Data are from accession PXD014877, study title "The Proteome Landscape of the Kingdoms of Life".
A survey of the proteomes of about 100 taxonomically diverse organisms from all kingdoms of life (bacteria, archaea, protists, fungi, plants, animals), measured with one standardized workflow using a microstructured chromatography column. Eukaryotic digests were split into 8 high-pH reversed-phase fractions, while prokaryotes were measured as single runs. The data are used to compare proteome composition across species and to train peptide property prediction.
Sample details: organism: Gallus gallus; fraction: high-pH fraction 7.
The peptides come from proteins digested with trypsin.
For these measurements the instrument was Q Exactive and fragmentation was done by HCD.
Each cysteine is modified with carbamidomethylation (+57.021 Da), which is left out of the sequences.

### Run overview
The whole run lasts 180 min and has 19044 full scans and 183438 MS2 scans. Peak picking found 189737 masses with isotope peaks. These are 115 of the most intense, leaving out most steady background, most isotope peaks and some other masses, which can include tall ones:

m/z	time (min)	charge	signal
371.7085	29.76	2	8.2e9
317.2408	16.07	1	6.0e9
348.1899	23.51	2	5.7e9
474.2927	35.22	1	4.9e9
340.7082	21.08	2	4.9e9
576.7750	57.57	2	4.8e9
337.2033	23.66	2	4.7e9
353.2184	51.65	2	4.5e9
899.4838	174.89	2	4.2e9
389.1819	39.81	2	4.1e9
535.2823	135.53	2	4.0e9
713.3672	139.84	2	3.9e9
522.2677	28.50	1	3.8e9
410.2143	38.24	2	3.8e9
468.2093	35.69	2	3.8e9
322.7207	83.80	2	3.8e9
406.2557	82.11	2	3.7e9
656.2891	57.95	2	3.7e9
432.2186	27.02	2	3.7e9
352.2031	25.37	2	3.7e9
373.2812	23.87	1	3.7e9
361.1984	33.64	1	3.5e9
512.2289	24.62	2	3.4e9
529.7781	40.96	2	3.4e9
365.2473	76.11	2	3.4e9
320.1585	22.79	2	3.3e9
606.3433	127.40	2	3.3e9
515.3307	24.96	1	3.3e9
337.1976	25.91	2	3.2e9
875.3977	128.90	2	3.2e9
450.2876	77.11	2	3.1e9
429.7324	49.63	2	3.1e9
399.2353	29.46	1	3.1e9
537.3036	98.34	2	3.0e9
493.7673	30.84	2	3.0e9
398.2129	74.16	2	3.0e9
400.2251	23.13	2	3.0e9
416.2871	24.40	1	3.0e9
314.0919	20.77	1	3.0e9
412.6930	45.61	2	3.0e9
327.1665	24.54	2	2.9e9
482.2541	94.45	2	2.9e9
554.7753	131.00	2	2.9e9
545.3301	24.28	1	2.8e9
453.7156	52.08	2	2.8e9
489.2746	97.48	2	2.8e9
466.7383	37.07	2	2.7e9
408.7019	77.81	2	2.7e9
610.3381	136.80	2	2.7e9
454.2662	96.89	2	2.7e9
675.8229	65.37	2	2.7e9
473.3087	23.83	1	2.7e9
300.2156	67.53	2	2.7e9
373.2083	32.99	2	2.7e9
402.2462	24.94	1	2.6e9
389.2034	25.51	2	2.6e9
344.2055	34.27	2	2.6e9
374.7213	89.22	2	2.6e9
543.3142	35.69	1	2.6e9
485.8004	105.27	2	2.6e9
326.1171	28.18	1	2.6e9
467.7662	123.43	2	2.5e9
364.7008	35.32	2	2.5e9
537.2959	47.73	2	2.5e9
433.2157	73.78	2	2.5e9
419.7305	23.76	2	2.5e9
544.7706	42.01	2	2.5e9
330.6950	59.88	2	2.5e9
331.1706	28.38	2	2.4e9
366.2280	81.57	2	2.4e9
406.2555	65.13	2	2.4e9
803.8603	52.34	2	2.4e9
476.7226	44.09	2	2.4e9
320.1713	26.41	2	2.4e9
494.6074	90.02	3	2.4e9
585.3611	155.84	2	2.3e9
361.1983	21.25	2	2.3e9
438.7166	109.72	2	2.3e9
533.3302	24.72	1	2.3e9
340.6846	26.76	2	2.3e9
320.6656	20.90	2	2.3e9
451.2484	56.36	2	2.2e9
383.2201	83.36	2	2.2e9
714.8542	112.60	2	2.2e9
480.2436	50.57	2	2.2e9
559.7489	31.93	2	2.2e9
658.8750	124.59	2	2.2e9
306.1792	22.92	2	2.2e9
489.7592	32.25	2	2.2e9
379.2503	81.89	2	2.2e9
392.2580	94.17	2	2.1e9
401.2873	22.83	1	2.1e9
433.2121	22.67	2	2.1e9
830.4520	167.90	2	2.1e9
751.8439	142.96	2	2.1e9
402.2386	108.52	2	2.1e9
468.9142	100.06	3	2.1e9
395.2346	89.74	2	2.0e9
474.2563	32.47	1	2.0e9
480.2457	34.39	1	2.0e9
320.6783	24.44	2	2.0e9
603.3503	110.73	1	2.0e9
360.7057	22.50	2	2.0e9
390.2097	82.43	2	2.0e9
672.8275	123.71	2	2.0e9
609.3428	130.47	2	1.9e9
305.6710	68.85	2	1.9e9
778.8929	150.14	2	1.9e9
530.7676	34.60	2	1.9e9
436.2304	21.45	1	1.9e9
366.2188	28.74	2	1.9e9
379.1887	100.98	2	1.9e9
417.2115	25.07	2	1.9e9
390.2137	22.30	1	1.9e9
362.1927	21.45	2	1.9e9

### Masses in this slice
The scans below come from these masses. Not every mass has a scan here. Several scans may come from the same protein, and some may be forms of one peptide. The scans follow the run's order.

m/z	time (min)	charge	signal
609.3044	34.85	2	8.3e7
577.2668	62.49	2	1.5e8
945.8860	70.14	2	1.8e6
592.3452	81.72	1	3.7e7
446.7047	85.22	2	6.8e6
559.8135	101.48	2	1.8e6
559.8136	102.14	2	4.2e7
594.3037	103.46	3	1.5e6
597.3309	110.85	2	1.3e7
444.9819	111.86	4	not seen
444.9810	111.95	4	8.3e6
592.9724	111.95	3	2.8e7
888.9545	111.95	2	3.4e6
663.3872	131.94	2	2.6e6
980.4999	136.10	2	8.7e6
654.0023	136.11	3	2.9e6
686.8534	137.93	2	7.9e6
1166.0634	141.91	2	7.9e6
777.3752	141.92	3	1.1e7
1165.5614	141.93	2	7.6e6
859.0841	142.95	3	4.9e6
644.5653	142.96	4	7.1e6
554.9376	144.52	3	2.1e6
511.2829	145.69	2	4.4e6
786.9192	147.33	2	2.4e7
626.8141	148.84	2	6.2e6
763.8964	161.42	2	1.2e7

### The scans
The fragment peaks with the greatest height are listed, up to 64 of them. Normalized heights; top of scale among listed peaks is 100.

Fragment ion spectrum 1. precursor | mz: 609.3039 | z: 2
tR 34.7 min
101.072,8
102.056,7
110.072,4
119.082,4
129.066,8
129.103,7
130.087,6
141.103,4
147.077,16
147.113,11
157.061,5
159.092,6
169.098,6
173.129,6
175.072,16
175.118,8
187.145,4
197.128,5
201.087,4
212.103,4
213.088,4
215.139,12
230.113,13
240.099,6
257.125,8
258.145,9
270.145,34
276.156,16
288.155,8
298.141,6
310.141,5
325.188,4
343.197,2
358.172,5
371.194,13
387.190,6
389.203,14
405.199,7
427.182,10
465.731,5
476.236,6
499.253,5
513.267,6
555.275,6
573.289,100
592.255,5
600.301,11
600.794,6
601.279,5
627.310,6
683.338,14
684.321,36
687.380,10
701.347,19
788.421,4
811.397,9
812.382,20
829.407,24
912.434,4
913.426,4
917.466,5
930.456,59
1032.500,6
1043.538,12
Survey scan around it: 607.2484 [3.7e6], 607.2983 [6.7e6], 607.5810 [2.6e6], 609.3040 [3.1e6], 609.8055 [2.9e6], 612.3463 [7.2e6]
Top hit: SSLTQQPAEEK
Match probability: 99%
Labelled peaks: 101.072 is immonium Q, 102.056 is immonium E, 129.103 is y1-H2O+, 130.087 is y1-NH3+, 141.103 is internal PA-CO, 147.077 is a2+, 147.113 is y1+, 157.061 is b2-H2O+, 169.098 is internal PA, 175.072 is b2+, 187.145 is internal LT-CO, 197.128 is internal LT-H2O, 201.087 is internal AE, 212.103 is internal TQ-H2O, 215.139 is internal LT, 230.113 is internal TQ, 257.125 is internal QQ, 258.145 is y2-H2O+, 270.145 is b3-H2O+, 276.156 is y2+, 288.155 is b3+, 298.141 is internal PAE, 325.188 is internal LTQ-H2O, 343.197 is internal LTQ, 358.172 is internal TQQ, 371.194 is b4-H2O+, 387.190 is y3-H2O+, 389.203 is b4+, 405.199 is y3+, 427.182 is internal PAEE, 465.731 is y8++, 476.236 is y4+, 499.253 is b5-H2O+, 513.267 is y9-H2O++, 555.275 is y5-H2O+, 573.289 is y5+, 600.301 is precursor-H2O++, 600.794 is precursor-NH3++, 627.310 is b6-H2O+, 683.338 is y6-H2O+, 684.321 is y6-NH3+, 701.347 is y6+, 811.397 is y7-H2O+, 812.382 is y7-NH3+, 829.407 is y7+, 913.426 is y8-NH3+, 930.456 is y8+, 1043.538 is y9+

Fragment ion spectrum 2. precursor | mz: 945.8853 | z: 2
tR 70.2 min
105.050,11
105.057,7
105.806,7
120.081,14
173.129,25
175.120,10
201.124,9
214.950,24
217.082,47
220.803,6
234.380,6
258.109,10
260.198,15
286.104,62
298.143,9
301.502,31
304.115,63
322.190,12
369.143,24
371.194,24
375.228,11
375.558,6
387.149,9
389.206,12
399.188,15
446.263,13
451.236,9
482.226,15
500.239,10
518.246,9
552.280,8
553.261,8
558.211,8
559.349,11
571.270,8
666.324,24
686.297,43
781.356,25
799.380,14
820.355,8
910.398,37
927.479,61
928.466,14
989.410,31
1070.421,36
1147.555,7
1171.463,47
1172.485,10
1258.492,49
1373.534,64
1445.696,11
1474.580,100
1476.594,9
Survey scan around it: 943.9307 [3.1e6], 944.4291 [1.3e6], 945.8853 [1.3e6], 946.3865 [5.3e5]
Top hit: TN(deam)SITDSTCEDNTEFR
Match probability: 98%
Labelled peaks: 120.081 is immonium F, 173.129 is internal SI-CO, 175.120 is y1+, 201.124 is internal SI, 217.082 is b2+, 286.104 is b3-H2O+, 304.115 is b3+, 322.190 is y2+, 399.188 is b4-H2O+, 451.236 is y3+, 500.239 is b5-H2O+, 518.246 is b5+, 552.280 is y4+, 666.324 is y5+, 781.356 is y6+, 910.398 is y7+, 1070.421 is y8+, 1171.463 is y9+, 1258.492 is y10+, 1373.534 is y11+, 1474.580 is y12+

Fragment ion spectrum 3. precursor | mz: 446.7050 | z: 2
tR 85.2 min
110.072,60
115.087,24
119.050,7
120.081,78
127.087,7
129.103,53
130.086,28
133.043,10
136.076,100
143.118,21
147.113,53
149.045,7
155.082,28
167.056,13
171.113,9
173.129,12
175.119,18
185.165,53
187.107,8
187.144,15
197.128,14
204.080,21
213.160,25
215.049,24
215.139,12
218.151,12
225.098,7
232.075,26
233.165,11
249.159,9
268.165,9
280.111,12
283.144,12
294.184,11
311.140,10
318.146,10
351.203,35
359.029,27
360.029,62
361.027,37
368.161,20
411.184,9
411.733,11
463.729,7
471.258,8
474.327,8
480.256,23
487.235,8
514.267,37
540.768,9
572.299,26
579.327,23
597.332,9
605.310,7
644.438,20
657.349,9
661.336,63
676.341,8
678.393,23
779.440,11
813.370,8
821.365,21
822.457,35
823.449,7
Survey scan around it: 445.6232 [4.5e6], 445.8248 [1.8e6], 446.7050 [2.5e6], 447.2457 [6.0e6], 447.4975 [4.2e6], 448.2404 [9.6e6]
Top hit: ACFYGFK
Match probability: 95%
Labelled peaks: 120.081 is immonium F, 129.103 is y1-H2O+, 130.086 is y1-NH3+, 133.043 is immonium C(cam), 136.076 is immonium Y, 147.113 is y1+, 204.080 is a2+, 232.075 is b2+, 294.184 is y2+, 351.203 is y3+, 368.161 is internal FYG, 411.184 is y6++, 514.267 is y4+, 661.336 is y5+, 821.365 is y6+

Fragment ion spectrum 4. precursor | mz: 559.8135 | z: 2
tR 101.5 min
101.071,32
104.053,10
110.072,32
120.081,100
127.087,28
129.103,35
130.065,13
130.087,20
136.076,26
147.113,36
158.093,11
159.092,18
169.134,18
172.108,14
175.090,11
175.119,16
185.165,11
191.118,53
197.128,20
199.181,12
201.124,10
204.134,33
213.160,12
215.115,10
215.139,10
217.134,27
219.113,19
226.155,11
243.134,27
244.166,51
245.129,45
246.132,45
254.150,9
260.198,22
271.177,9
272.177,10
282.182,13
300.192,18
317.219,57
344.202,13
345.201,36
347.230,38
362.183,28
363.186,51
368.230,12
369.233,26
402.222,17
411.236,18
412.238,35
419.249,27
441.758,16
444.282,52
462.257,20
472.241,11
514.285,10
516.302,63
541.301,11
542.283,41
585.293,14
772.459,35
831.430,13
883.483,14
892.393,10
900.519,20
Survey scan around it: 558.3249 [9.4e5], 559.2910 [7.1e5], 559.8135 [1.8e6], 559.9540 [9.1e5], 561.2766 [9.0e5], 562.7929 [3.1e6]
Top hit: AFQSQLPSLK
Match probability: 99%
Labelled peaks: 101.071 is immonium Q, 120.081 is immonium F, 129.103 is y1-H2O+, 130.087 is y1-NH3+, 147.113 is y1+, 191.118 is a2+, 219.113 is b2+, 260.198 is y2+, 347.230 is y3+, 441.758 is y8-H2O++, 444.282 is y4+, 772.459 is y7+, 883.483 is y8-NH3+, 900.519 is y8+

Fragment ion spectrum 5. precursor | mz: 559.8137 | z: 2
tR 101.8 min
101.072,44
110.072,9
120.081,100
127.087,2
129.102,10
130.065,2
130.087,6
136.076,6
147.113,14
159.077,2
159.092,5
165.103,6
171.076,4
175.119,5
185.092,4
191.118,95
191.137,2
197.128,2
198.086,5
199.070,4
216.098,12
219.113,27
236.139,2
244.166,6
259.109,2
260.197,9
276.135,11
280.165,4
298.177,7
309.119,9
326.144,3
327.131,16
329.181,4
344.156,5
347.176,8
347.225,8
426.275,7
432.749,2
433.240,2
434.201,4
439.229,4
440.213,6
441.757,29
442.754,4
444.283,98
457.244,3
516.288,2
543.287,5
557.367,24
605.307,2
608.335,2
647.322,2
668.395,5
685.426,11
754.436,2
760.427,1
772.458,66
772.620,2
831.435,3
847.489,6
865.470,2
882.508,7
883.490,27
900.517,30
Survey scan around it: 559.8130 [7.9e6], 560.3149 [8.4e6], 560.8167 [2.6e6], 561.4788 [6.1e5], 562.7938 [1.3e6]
Same precursor as scan 4 and at about the same time. Shared peaks include scan 4's b2+, y1+, y2+, y3+, y4+, y7+ and y8+.
Top hit: AFQSQLPSLK
Match probability: 99%
Labelled peaks: 101.072 is immonium Q, 120.081 is immonium F, 129.102 is y1-H2O+, 130.087 is y1-NH3+, 147.113 is y1+, 185.092 is internal PS, 191.118 is a2+, 198.086 is internal QS-H2O, 216.098 is internal QS, 219.113 is b2+, 260.197 is y2+, 276.135 is internal FQ, 280.165 is internal LPS-H2O, 298.177 is internal LPS, 326.144 is internal QSQ-H2O, 329.181 is internal SQL, 344.156 is internal QSQ, 347.176 is b3+, 347.225 is y3+, 426.275 is y4-H2O+, 434.201 is b4+, 441.757 is y8-H2O++, 444.283 is y4+, 457.244 is internal QSQL, 557.367 is y5+, 668.395 is y6-NH3+, 685.426 is y6+, 772.458 is y7+, 882.508 is y8-H2O+, 883.490 is y8-NH3+, 900.517 is y8+

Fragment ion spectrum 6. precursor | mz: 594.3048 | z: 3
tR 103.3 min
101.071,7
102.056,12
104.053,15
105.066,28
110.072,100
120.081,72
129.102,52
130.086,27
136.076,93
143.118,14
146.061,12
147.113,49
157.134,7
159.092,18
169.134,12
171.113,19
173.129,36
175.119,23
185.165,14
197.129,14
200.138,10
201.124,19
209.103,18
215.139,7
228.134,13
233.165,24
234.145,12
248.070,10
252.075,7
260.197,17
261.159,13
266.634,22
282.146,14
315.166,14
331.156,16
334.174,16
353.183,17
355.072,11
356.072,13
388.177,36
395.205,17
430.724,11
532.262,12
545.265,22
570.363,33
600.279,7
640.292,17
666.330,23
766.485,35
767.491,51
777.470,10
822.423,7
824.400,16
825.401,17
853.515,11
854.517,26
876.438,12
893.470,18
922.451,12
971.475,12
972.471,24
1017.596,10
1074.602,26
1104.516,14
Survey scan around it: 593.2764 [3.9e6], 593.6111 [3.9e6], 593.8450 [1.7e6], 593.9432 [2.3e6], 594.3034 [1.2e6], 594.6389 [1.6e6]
Top hit: HASVHENLNSW(kyn)IELK
Match probability: 85%
Competing matches: other, probability 15%
Labelled peaks: 102.056 is immonium E, 110.072 is immonium H, 129.102 is y1-H2O+, 130.086 is y1-NH3+, 147.113 is y1+, 159.092 is immonium W, 209.103 is b2+, 260.197 is y2+, 266.634 is b5++, 315.166 is internal LNS, 331.156 is b6++, 388.177 is b7++, 395.205 is b4+, 532.262 is b5+, 640.292 is b11++, 822.423 is y14++, 876.438 is y7-NH3+, 893.470 is y7+

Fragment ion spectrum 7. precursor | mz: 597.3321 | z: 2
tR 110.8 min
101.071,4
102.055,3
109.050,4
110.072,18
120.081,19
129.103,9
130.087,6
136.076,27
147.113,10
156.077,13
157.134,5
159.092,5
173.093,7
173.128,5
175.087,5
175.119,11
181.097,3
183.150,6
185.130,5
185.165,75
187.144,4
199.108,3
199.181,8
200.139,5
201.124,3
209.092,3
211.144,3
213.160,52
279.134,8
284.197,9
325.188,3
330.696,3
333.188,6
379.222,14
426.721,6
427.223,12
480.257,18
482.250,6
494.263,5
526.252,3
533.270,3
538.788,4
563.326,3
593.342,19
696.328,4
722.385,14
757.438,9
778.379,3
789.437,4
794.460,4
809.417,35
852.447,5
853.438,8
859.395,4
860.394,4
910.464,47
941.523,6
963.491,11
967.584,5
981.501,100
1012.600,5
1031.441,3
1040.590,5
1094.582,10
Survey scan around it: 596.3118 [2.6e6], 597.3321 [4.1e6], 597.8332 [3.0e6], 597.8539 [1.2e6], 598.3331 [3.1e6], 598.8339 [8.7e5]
Top hit: VLATSEIFASR
Match probability: 99%
Labelled peaks: 102.055 is immonium E, 120.081 is immonium F, 157.134 is internal LA-CO, 173.093 is internal AT, 175.119 is y1+, 185.130 is internal LA, 185.165 is a2+, 213.160 is b2+, 284.197 is b3+, 333.188 is y3+, 480.257 is y4+, 482.250 is y9-H2O++, 538.788 is y10-H2O++, 593.342 is y5+, 722.385 is y6+, 809.417 is y7+, 910.464 is y8+, 963.491 is y9-H2O+, 981.501 is y9+, 1094.582 is y10+

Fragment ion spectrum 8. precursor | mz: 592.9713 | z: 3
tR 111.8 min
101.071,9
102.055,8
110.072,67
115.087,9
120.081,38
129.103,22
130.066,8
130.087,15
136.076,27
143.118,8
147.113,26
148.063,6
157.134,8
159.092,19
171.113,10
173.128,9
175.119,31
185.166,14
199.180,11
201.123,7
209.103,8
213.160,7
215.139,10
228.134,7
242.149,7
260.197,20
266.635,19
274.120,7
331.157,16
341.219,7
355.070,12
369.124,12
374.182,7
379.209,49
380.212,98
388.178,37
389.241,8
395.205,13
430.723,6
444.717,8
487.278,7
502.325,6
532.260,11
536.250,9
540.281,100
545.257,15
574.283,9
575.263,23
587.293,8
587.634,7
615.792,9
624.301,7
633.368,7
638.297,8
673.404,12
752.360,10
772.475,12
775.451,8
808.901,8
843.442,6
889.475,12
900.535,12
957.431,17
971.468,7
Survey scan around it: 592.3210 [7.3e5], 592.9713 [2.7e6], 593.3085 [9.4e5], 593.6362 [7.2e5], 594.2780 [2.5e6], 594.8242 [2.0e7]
Compared with scan 6, the neutral mass is about 4.00 Da lighter. Shared peaks include that scan's b2+, b4+, b5+, b5++, b6++, b7++, y1+ and y2+. Moved by the same mass, divided by the ion's charge: that scan's b11++ to 638.297, y7+ to 889.475.
Top hit: HASVHENLNSWIELK
Match probability: 99%
Labelled peaks: 102.055 is immonium E, 110.072 is immonium H, 129.103 is y1-H2O+, 130.087 is y1-NH3+, 147.113 is y1+, 159.092 is immonium W, 209.103 is b2+, 260.197 is y2+, 266.635 is b5++, 331.157 is b6++, 388.178 is b7++, 389.241 is y3+, 395.205 is b4+, 444.717 is b8++, 502.325 is y4+, 532.260 is b5+, 536.250 is b10-H2O++, 545.257 is b10++, 587.293 is precursor-NH3+++, 638.297 is b11++, 889.475 is y7+

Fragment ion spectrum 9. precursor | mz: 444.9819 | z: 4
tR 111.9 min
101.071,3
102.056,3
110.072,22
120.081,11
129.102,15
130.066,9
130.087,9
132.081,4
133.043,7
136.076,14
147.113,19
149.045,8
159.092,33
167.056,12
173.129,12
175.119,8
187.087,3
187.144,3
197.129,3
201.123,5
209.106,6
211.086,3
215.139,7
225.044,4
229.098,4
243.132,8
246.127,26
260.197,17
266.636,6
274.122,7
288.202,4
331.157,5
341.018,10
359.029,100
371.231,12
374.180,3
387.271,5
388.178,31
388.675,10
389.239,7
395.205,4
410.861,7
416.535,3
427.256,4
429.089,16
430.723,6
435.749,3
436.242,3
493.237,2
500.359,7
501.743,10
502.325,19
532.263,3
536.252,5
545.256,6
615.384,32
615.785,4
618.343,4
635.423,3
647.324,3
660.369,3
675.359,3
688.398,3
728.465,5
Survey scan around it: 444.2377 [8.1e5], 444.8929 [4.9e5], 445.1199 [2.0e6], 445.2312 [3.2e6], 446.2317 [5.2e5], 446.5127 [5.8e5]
Same neutral mass as scan 8, at another charge and at about the same time. Recurring here: scan 8's b5++, b6++, b7++, b10++, y1+, y2+, y3+ and y4+.
Top hit: HASVHENLNSWIELK
Match probability: 99%
Labelled peaks: 102.056 is immonium E, 110.072 is immonium H, 129.102 is y1-H2O+, 130.087 is y1-NH3+, 147.113 is y1+, 159.092 is immonium W, 209.106 is b2+, 260.197 is y2+, 266.636 is b5++, 331.157 is b6++, 371.231 is y3-H2O+, 388.178 is b7++, 389.239 is y3+, 395.205 is b4+, 436.242 is y7-H2O++, 501.743 is b9++, 502.325 is y4+, 532.263 is b5+, 536.252 is b10-H2O++, 545.256 is b10++, 688.398 is y5+

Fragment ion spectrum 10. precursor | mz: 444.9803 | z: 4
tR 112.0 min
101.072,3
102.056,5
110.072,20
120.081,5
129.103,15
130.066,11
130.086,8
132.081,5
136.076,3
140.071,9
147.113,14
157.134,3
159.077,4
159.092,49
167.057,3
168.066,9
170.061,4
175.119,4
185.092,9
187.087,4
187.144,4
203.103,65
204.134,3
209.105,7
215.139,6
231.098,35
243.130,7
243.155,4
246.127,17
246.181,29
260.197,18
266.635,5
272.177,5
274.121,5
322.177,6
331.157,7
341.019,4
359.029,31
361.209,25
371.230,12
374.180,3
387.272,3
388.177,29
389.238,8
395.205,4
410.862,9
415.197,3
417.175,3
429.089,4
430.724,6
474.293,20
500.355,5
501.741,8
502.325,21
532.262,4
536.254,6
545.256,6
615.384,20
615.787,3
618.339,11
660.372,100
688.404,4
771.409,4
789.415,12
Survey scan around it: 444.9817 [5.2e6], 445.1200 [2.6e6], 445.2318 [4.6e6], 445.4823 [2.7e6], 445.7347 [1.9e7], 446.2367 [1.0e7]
Same neutral mass as scan 8, in a different charge state and at about the same time. The peaks in common include scan 8's b5++, b6++, b7++, b10++, y1+, y2+, y3+ and y4+.
Top hit: HASVHENLNSWIELK
Match probability: 99%
Labelled peaks: 102.056 is immonium E, 110.072 is immonium H, 129.103 is y1-H2O+, 130.086 is y1-NH3+, 147.113 is y1+, 159.092 is immonium W, 209.105 is b2+, 243.155 is y4-NH3++, 260.197 is y2+, 266.635 is b5++, 331.157 is b6++, 371.230 is y3-H2O+, 388.177 is b7++, 389.238 is y3+, 395.205 is b4+, 501.741 is b9++, 502.325 is y4+, 532.262 is b5+, 536.254 is b10-H2O++, 545.256 is b10++, 688.404 is y5+

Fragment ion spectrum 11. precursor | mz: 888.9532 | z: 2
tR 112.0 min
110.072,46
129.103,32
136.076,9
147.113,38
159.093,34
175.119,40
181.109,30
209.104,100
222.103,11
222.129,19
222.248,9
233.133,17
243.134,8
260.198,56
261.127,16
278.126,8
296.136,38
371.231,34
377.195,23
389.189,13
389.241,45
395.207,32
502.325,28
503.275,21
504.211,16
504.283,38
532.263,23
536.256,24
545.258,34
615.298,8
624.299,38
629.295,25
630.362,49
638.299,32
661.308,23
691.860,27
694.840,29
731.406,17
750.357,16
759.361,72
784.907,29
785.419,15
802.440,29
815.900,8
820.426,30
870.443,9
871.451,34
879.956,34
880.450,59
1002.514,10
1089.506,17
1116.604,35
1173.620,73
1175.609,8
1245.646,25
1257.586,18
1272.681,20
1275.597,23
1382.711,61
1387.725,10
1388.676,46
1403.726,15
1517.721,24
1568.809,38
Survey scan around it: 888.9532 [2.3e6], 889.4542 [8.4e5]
The same neutral mass as scan 8, in a different charge state and at about the same time. The peaks in common include scan 8's b4+, b5+, b10++, b11++, y1+, y2+, y3+ and y4+.
Top hit: HASVHENLNSWIELK
Match probability: 99%
Labelled peaks: 110.072 is immonium H, 129.103 is y1-H2O+, 147.113 is y1+, 159.093 is immonium W, 181.109 is a2+, 209.104 is b2+, 243.134 is internal IE, 260.198 is y2+, 278.126 is b3-H2O+, 296.136 is b3+, 371.231 is y3-H2O+, 377.195 is b4-H2O+, 389.241 is y3+, 395.207 is b4+, 502.325 is y4+, 532.263 is b5+, 536.256 is b10-H2O++, 545.258 is b10++, 629.295 is b11-H2O++, 638.299 is b11++, 661.308 is b6+, 691.860 is y11++, 694.840 is b12++, 750.357 is b13-H2O++, 759.361 is b13++, 784.907 is y13++, 815.900 is b14++, 820.426 is y14++, 879.956 is precursor-H2O++, 880.450 is precursor-NH3++, 1089.506 is b10+, 1116.604 is y9+, 1245.646 is y10+, 1257.586 is b11-H2O+, 1275.597 is b11+, 1382.711 is y11+, 1388.676 is b12+, 1517.721 is b13+, 1568.809 is y13+

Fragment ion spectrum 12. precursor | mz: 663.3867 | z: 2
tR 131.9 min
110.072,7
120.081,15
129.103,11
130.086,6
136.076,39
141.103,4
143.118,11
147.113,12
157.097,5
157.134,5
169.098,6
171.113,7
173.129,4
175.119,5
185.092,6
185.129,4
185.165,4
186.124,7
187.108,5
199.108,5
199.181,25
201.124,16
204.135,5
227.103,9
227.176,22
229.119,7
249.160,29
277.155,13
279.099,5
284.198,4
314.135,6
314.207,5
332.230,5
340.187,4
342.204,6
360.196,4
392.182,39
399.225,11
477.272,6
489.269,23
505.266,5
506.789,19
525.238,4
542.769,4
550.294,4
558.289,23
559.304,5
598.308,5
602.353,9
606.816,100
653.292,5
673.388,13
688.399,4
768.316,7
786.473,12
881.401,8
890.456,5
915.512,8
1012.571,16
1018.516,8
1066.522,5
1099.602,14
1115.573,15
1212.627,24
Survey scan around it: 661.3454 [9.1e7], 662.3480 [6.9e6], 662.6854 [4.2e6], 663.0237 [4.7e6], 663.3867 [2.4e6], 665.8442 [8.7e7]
Top hit: ILSPELALPTGSK
Match probability: 98%
Labelled peaks: 129.103 is y1-H2O+, 130.086 is y1-NH3+, 147.113 is y1+, 199.181 is a2+, 227.176 is b2+, 314.135 is internal SPE, 314.207 is b3+, 340.187 is internal PEL, 489.269 is y5+, 506.789 is y10++, 602.353 is y6+, 673.388 is y7+, 786.473 is y8+, 915.512 is y9+, 1012.571 is y10+, 1099.602 is y11+

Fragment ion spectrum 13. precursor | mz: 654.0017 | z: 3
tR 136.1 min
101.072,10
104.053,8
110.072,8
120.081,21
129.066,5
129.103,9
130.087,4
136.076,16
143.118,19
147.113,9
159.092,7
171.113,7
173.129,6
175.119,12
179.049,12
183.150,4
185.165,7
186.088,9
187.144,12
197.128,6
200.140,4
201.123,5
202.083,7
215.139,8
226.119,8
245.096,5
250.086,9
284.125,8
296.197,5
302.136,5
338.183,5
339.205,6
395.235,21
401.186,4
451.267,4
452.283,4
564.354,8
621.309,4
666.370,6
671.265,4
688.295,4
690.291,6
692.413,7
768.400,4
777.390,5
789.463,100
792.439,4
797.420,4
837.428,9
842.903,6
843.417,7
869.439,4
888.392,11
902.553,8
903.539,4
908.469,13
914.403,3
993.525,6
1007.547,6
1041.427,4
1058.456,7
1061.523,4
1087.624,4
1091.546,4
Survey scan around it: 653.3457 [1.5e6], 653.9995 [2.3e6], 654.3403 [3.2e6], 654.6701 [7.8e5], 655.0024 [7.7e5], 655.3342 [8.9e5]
Top hit: SNNGTDVNAGQIPQLLYR
Match probability: 99%
Labelled peaks: 101.072 is immonium Q, 136.076 is immonium Y, 175.119 is y1+, 202.083 is b2+, 338.183 is y2+, 339.205 is internal QIP, 395.235 is y6++, 451.267 is y3+, 564.354 is y4+, 671.265 is b7-NH3+, 688.295 is b7+, 692.413 is y5+, 789.463 is y6+, 902.553 is y7+, 1041.427 is b11-NH3+, 1058.456 is b11+, 1087.624 is y9+

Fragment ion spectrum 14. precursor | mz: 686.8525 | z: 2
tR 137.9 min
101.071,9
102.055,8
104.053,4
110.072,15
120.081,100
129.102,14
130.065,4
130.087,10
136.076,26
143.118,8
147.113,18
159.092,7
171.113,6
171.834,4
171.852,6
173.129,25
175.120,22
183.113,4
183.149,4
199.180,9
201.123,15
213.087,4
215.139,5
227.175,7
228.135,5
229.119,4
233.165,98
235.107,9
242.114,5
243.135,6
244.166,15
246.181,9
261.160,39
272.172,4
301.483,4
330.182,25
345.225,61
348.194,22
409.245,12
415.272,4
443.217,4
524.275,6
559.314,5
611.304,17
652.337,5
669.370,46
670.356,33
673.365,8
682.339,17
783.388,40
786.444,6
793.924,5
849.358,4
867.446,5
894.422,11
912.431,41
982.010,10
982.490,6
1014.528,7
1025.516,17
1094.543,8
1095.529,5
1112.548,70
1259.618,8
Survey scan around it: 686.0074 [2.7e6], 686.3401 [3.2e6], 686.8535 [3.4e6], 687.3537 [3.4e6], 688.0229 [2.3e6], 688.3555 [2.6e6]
Top hit: LFSLETASDYVK
Match probability: 99%
Labelled peaks: 102.055 is immonium E, 120.081 is immonium F, 129.102 is y1-H2O+, 130.087 is y1-NH3+, 136.076 is immonium Y, 147.113 is y1+, 173.129 is internal SL-CO, 183.113 is internal SL-H2O, 201.123 is internal SL, 215.139 is internal LE-CO, 233.165 is a2+, 235.107 is internal FS, 243.135 is internal LE, 246.181 is y2+, 261.160 is b2+, 330.182 is b3-H2O+, 348.194 is b3+, 409.245 is y3+, 524.275 is y4+, 611.304 is y5+, 682.339 is y6+, 783.388 is y7+, 894.422 is y8-H2O+, 912.431 is y8+, 1025.516 is y9+, 1094.543 is y10-H2O+, 1095.529 is y10-NH3+, 1112.548 is y10+, 1259.618 is y11+

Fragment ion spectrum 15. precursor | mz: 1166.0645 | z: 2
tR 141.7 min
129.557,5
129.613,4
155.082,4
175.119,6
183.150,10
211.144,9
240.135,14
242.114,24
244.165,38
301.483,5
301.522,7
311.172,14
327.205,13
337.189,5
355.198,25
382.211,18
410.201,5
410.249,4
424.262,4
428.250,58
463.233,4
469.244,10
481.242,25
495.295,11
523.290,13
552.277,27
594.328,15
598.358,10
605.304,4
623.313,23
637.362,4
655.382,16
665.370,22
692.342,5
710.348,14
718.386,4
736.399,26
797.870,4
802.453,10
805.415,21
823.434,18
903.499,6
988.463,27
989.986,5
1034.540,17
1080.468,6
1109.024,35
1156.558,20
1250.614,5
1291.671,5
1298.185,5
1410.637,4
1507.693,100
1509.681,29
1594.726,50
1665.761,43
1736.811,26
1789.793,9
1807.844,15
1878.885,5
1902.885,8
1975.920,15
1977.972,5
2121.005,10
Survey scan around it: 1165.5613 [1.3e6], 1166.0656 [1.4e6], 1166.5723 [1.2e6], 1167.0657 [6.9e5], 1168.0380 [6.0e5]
Top hit: IPGSPAAAASPCTDMTFGGLPSPK as its M+1 isotope
Match probability: 99%
Labelled peaks: 155.082 is internal PG, 183.150 is a2+, 211.144 is b2+, 240.135 is internal PAA, 242.114 is internal PGS, 244.165 is y2+, 311.172 is internal PAAA, 327.205 is a4+, 337.189 is b4-H2O+, 355.198 is b4+, 382.211 is internal PAAAA, 428.250 is y4+, 469.244 is internal PAAAAS, 481.242 is internal PGSPAA, 495.295 is a6+, 523.290 is b6+, 594.328 is b7+, 598.358 is y6+, 637.362 is y7-H2O+, 655.382 is y7+, 665.370 is b8+, 718.386 is b9-H2O+, 736.399 is b9+, 797.870 is y15++, 802.453 is y8+, 805.415 is b10-H2O+, 823.434 is b10+, 903.499 is y9+, 988.463 is y20++, 1034.540 is y10+, 1109.024 is y23++, 1156.558 is precursor-H2O++, 1250.614 is y12+, 1410.637 is y13+, 1507.693 is y14+, 1594.726 is y15+, 1665.761 is y16+, 1736.811 is y17+, 1789.793 is b19+, 1807.844 is y18+, 1878.885 is y19+, 1902.885 is b20+, 1975.920 is y20+

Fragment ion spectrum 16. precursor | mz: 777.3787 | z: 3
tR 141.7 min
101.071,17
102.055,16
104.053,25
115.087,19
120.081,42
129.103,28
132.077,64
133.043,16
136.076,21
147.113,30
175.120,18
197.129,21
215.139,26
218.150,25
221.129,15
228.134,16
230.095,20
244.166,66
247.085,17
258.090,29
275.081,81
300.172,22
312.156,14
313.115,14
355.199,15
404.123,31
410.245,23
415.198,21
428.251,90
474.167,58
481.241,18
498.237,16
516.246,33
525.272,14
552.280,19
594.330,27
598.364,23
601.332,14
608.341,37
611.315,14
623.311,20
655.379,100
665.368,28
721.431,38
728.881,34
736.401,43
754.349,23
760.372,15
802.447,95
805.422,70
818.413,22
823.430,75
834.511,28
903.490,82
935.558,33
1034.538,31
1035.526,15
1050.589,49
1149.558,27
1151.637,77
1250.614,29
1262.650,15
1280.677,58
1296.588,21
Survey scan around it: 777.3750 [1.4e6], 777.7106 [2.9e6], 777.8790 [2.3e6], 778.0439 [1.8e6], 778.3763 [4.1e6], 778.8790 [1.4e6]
Top hit: IPGSPAAAASPCTDMTFGGLPSPK
Match probability: 99%
Labelled peaks: 104.053 is immonium M, 120.081 is immonium F, 129.103 is y1-H2O+, 133.043 is immonium C(cam), 147.113 is y1+, 228.134 is internal GGL, 230.095 is internal PC-CO, 244.166 is y2+, 258.090 is internal PC, 355.199 is b4+, 410.245 is y4-H2O+, 428.251 is y4+, 474.167 is internal PCTD, 481.241 is internal PGSPAA, 594.330 is b7+, 598.364 is y6+, 655.379 is y7+, 665.368 is b8+, 736.401 is b9+, 754.349 is y14++, 802.447 is y8+, 805.422 is b10-H2O+, 823.430 is b10+, 903.490 is y9+, 1034.538 is y10+, 1149.558 is y11+, 1250.614 is y12+, 1296.588 is b14+
Likely co-fragmented peptide: NCETDTLINYLAK (2+), giving 218.150 is y2+, 275.081 is b2+, 404.123 is b3+, 608.341 is y5+, 721.431 is y6+, 834.511 is y7+, 935.558 is y8+, 1050.589 is y9+, 1151.637 is y10+, 1280.677 is y11+

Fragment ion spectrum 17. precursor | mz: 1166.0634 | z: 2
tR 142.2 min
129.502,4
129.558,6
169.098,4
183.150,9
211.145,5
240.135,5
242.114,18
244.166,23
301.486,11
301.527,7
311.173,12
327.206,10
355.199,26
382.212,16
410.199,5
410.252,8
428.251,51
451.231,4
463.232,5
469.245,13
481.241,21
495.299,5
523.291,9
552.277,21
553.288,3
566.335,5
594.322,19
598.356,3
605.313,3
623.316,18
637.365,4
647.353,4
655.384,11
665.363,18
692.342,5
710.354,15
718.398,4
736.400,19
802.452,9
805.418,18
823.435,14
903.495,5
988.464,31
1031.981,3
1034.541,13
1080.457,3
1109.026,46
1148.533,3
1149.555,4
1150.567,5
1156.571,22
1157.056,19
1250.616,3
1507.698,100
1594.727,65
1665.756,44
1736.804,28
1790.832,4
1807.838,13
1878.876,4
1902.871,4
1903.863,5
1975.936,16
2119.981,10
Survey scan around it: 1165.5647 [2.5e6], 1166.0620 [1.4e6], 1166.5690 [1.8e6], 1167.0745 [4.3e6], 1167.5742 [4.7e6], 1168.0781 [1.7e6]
Top hit: IPGSPAAAASPCTDMTFGGLPSPK as its M+1 isotope
Match probability: 99%
Labelled peaks: 169.098 is internal PA, 183.150 is a2+, 211.145 is b2+, 240.135 is internal PAA, 242.114 is internal PGS, 244.166 is y2+, 311.173 is internal PAAA, 327.206 is a4+, 355.199 is b4+, 382.212 is internal PAAAA, 428.251 is y4+, 469.245 is internal PAAAAS, 481.241 is internal PGSPAA, 523.291 is b6+, 566.335 is a7+, 594.322 is b7+, 598.356 is y6+, 637.365 is y7-H2O+, 647.353 is b8-H2O+, 655.384 is y7+, 665.363 is b8+, 718.398 is b9-H2O+, 736.400 is b9+, 802.452 is y8+, 805.418 is b10-H2O+, 823.435 is b10+, 903.495 is y9+, 988.464 is y20++, 1031.981 is y21++, 1034.541 is y10+, 1109.026 is y23++, 1149.555 is y11+, 1150.567 is y11+ M+1, 1156.571 is precursor-H2O++, 1157.056 is precursor-NH3++, 1250.616 is y12+, 1507.698 is y14+, 1594.727 is y15+, 1665.756 is y16+, 1736.804 is y17+, 1790.832 is y18-NH3+, 1807.838 is y18+, 1878.876 is y19+, 1902.871 is b20+, 1903.863 is b20+ M+1, 1975.936 is y20+, 2119.981 is y22+

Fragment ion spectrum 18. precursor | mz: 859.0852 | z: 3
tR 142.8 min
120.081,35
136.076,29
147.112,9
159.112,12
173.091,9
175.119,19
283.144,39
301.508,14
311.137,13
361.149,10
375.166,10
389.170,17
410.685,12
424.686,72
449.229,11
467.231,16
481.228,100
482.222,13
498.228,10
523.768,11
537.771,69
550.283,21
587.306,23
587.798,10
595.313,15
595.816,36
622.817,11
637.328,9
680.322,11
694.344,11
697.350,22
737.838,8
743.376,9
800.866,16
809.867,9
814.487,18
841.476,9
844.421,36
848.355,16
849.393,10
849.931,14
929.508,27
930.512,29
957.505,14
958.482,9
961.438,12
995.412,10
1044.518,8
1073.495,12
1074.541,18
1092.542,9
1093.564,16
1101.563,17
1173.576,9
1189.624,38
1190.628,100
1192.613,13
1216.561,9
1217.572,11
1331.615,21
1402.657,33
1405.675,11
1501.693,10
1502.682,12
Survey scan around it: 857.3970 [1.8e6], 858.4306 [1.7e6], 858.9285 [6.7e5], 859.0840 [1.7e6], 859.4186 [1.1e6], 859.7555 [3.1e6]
Top hit: SVGHDGSHALLVADDGSIFFTGSASK
Match probability: 99%
Labelled peaks: 120.081 is immonium F, 147.112 is y1+, 159.112 is a2+, 389.170 is b8++, 424.686 is b9++, 449.229 is y5+, 481.228 is b10++, 537.771 is b11++, 550.283 is y6+, 587.306 is b12++, 622.817 is b13++, 680.322 is y7-NH3+, 697.350 is y7+, 737.838 is b15++, 800.866 is b17-H2O++, 809.867 is b17++, 844.421 is y8+, 848.355 is b9+, 957.505 is y9+, 961.438 is b10+, 1044.518 is y10+, 1074.541 is b11+, 1092.542 is b22++, 1101.563 is y11+, 1216.561 is y12+, 1217.572 is y12+ M+1, 1331.615 is y13+, 1402.657 is y14+, 1501.693 is y15+

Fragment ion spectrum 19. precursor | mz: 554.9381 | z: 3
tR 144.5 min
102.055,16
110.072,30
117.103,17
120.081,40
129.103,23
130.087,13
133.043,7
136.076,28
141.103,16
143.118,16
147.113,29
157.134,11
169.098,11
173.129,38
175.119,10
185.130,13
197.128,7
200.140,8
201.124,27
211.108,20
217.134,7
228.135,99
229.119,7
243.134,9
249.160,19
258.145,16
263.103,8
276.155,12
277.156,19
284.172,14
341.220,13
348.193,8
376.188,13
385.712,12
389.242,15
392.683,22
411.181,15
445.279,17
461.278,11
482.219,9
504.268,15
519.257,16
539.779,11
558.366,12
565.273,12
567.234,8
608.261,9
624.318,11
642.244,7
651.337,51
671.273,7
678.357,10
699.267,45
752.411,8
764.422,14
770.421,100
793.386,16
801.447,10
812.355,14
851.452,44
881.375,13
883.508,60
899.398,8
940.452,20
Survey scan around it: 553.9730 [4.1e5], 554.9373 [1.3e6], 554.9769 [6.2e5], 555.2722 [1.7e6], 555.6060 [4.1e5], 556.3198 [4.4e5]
Top hit: CLHACGISLFDLEK
Match probability: 99%
Labelled peaks: 102.055 is immonium E, 110.072 is immonium H, 120.081 is immonium F, 129.103 is y1-H2O+, 130.087 is y1-NH3+, 133.043 is a1+, 147.113 is y1+, 258.145 is y2-H2O+, 276.155 is y2+, 348.193 is internal SLF, 376.188 is internal LFD, 389.242 is y3+, 411.181 is b3+, 482.219 is b4+, 504.268 is y4+, 642.244 is b5+, 651.337 is y5+, 671.273 is a6+, 699.267 is b6+, 764.422 is y6+, 812.355 is b7+, 851.452 is y7+, 881.375 is b8-H2O+, 899.398 is b8+
Likely co-fragmented peptide: IYLAIESANELAVQK (3+), giving 277.156 is b2+, 445.279 is y4+, 461.278 is b4+, 558.366 is y5+, 801.447 is y7+

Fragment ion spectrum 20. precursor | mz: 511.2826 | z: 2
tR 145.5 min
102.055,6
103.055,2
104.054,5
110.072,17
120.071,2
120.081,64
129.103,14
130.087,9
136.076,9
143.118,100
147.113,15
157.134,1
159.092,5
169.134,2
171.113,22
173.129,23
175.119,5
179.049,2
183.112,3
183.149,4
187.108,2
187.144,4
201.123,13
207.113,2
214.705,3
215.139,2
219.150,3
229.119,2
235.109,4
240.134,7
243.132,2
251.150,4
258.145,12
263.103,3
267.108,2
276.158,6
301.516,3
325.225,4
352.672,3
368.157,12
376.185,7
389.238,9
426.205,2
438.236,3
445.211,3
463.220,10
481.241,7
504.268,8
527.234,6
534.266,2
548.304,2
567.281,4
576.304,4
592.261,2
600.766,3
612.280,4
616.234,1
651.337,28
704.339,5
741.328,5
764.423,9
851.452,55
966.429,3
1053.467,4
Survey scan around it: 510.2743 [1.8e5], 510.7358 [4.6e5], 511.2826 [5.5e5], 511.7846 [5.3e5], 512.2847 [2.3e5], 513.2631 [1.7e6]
Against scan 19, this peptide measures about 641.24 Da lighter. Recurring here: that scan's y1+, y2+, y3+, y4+, y5+, y6+ and y7+. Shifted by that mass: that scan's b7+ to 171.113 (b2+ here).
Top hit: GISLFDLEK
Match probability: 99%
Labelled peaks: 102.055 is immonium E, 120.081 is immonium F, 129.103 is y1-H2O+, 130.087 is y1-NH3+, 143.118 is a2+, 147.113 is y1+, 171.113 is b2+, 173.129 is internal IS-CO, 183.112 is internal IS-H2O, 201.123 is internal IS, 215.139 is internal LE-CO, 229.119 is internal DL, 235.109 is internal FD-CO, 240.134 is b3-H2O+, 243.132 is internal LE, 258.145 is b3+, 263.103 is internal FD, 276.158 is y2+, 376.185 is internal LFD, 389.238 is y3+, 463.220 is internal SLFD, 504.268 is y4+, 651.337 is y5+, 764.423 is y6+, 851.452 is y7+

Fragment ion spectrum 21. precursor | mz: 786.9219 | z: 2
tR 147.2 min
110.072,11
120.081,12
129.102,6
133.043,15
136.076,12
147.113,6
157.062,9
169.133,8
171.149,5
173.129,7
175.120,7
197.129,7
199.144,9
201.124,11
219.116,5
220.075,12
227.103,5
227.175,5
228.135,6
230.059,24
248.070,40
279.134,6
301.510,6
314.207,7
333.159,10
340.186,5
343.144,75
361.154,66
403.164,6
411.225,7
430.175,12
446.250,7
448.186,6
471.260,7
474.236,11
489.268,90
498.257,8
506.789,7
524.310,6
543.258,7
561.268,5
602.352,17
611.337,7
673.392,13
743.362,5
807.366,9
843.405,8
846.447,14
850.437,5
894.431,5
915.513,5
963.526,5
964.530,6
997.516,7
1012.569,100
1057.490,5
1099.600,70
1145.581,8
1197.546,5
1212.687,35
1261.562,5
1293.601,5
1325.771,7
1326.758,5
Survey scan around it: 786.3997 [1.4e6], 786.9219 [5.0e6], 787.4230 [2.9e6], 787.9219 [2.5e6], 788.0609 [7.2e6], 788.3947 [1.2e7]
Relative to scan 12, this peptide measures about 247.07 Da heavier. Shared peaks include scan 12's y1+, y5+, y6+, y7+, y9+, y10+, y10++ and y11+. Shifted by that mass: scan 12's b2+ to 474.236 (b4+ here), b3+ to 561.268 (b5+ here).
Top hit: CSILSPELALPTGSK
Match probability: 99%
Labelled peaks: 129.102 is y1-H2O+, 133.043 is a1+, 147.113 is y1+, 173.129 is internal SI-CO, 201.124 is internal SI, 220.075 is a2+, 227.103 is internal PE, 227.175 is internal IL, 230.059 is b2-H2O+, 248.070 is b2+, 314.207 is internal SIL, 333.159 is a3+, 340.186 is internal PEL, 343.144 is b3-H2O+, 361.154 is b3+, 411.225 is internal PELA, 471.260 is y5-H2O+, 474.236 is b4+, 489.268 is y5+, 506.789 is y10++, 524.310 is internal PELAL, 543.258 is b5-H2O+, 561.268 is b5+, 602.352 is y6+, 673.392 is y7+, 915.513 is y9+, 1012.569 is y10+, 1099.600 is y11+, 1212.687 is y12+, 1325.771 is y13+

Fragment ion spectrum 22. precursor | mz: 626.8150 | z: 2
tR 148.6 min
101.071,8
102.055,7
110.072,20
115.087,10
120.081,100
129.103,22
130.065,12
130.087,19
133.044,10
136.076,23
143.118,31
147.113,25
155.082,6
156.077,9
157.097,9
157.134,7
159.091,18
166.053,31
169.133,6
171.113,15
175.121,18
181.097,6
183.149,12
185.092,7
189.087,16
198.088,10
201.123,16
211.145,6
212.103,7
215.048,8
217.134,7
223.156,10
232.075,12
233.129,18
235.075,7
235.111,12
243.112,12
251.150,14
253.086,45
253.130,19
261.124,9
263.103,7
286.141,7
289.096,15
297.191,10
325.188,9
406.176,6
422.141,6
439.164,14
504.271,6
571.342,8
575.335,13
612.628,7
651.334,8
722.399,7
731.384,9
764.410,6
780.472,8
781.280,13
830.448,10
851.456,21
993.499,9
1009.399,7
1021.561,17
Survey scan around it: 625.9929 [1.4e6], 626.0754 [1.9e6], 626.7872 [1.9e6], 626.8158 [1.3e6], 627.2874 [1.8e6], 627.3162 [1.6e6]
Against scan 20, this peptide measures about 231.06 Da heavier. Recurring here: that scan's y1+, y4+, y5+, y6+ and y7+.
Top hit: ACGISLFDLEK
Match probability: 99%
Labelled peaks: 102.055 is immonium E, 120.081 is immonium F, 129.103 is y1-H2O+, 130.087 is y1-NH3+, 133.044 is immonium C(cam), 147.113 is y1+, 232.075 is b2+, 289.096 is b3+, 504.271 is y4+, 651.334 is y5+, 764.410 is y6+, 851.456 is y7+, 1021.561 is y9+

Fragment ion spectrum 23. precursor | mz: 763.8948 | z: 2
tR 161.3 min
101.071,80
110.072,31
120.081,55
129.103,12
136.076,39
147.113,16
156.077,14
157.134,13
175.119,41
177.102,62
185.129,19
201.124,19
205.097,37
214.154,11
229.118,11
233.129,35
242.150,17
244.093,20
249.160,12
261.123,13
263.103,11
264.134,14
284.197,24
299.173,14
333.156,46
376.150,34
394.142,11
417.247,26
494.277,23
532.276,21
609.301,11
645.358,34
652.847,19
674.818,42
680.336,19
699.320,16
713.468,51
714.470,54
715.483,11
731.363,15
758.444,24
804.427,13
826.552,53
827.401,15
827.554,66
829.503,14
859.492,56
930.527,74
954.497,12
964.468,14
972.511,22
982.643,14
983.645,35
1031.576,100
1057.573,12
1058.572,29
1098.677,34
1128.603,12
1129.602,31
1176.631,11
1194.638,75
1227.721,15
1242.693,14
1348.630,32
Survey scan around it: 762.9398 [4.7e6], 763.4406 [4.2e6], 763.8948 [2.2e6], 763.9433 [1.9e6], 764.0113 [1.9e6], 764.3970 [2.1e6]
Top hit: GFQYTATLLDLER
Match probability: 99%
Labelled peaks: 101.071 is immonium Q, 120.081 is immonium F, 136.076 is immonium Y, 175.119 is y1+, 177.102 is a2+, 205.097 is b2+, 333.156 is b3+, 417.247 is y3+, 532.276 is y4+, 645.358 is y5+, 652.847 is y11-H2O++, 758.444 is y6+, 859.492 is y7+, 930.527 is y8+, 1031.576 is y9+, 1176.631 is y10-H2O+, 1194.638 is y10+
Likely co-fragmented peptide: SSPYDFMLPSEAHFADYVGR (3+), giving 494.277 is y4+, 609.301 is y5+, 680.336 is y6+, 964.468 is y8+, 1348.630 is y12+

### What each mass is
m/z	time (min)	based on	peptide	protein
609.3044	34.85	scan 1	SSLTQQPAEEK	MYCBP2
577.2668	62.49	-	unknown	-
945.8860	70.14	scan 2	TN(deam)SITDSTCEDNTEFR	MYCBP2
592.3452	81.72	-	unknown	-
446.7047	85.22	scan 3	ACFYGFK	MYCBP2
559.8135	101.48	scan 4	AFQSQLPSLK	MYCBP2
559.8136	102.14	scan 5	AFQSQLPSLK	MYCBP2
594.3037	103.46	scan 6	HASVHENLNSW(kyn)IELK	MYCBP2
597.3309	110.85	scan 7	VLATSEIFASR	MYCBP2
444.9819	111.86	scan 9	HASVHENLNSWIELK	MYCBP2
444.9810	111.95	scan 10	HASVHENLNSWIELK	MYCBP2
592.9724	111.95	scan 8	HASVHENLNSWIELK	MYCBP2
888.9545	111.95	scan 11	HASVHENLNSWIELK	MYCBP2
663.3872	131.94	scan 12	ILSPELALPTGSK	MYCBP2
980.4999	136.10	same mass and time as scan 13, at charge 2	SNNGTDVNAGQIPQLLYR	MYCBP2
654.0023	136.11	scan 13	SNNGTDVNAGQIPQLLYR	MYCBP2
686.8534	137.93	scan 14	LFSLETASDYVK	MYCBP2
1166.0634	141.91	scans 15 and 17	IPGSPAAAASPCTDMTFGGLPSPK as its M+1 isotope	MYCBP2
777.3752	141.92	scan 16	IPGSPAAAASPCTDMTFGGLPSPK	MYCBP2
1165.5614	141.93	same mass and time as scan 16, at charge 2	IPGSPAAAASPCTDMTFGGLPSPK	MYCBP2
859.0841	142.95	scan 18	SVGHDGSHALLVADDGSIFFTGSASK	MYCBP2
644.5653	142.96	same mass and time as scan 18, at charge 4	SVGHDGSHALLVADDGSIFFTGSASK	MYCBP2
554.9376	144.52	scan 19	CLHACGISLFDLEK	MYCBP2
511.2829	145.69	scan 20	GISLFDLEK	MYCBP2
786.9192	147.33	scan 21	CSILSPELALPTGSK	MYCBP2
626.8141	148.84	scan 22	ACGISLFDLEK	MYCBP2
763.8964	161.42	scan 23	GFQYTATLLDLER	MYCBP2

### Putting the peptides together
- Scans 1, 2, 3, 4, 5, 6, 7, 8, 9, 10, 11, 12, 13, 14, 15, 16, 17, 18, 19, 20, 21, 22 and 23: 16 peptides of E3 ubiquitin-protein ligase MYCBP2 (MYCBP2, A0A8V0X3S6). These scans cover residues 499-512, 580-605, 1068-1078, 1163-1177, 1362-1379, 1440-1452, 2077-2091, 2112-2123, 2127-2133, 2326-2349, 2991-3006, 3118-3128 and 3418-3427 of its 4726 residues.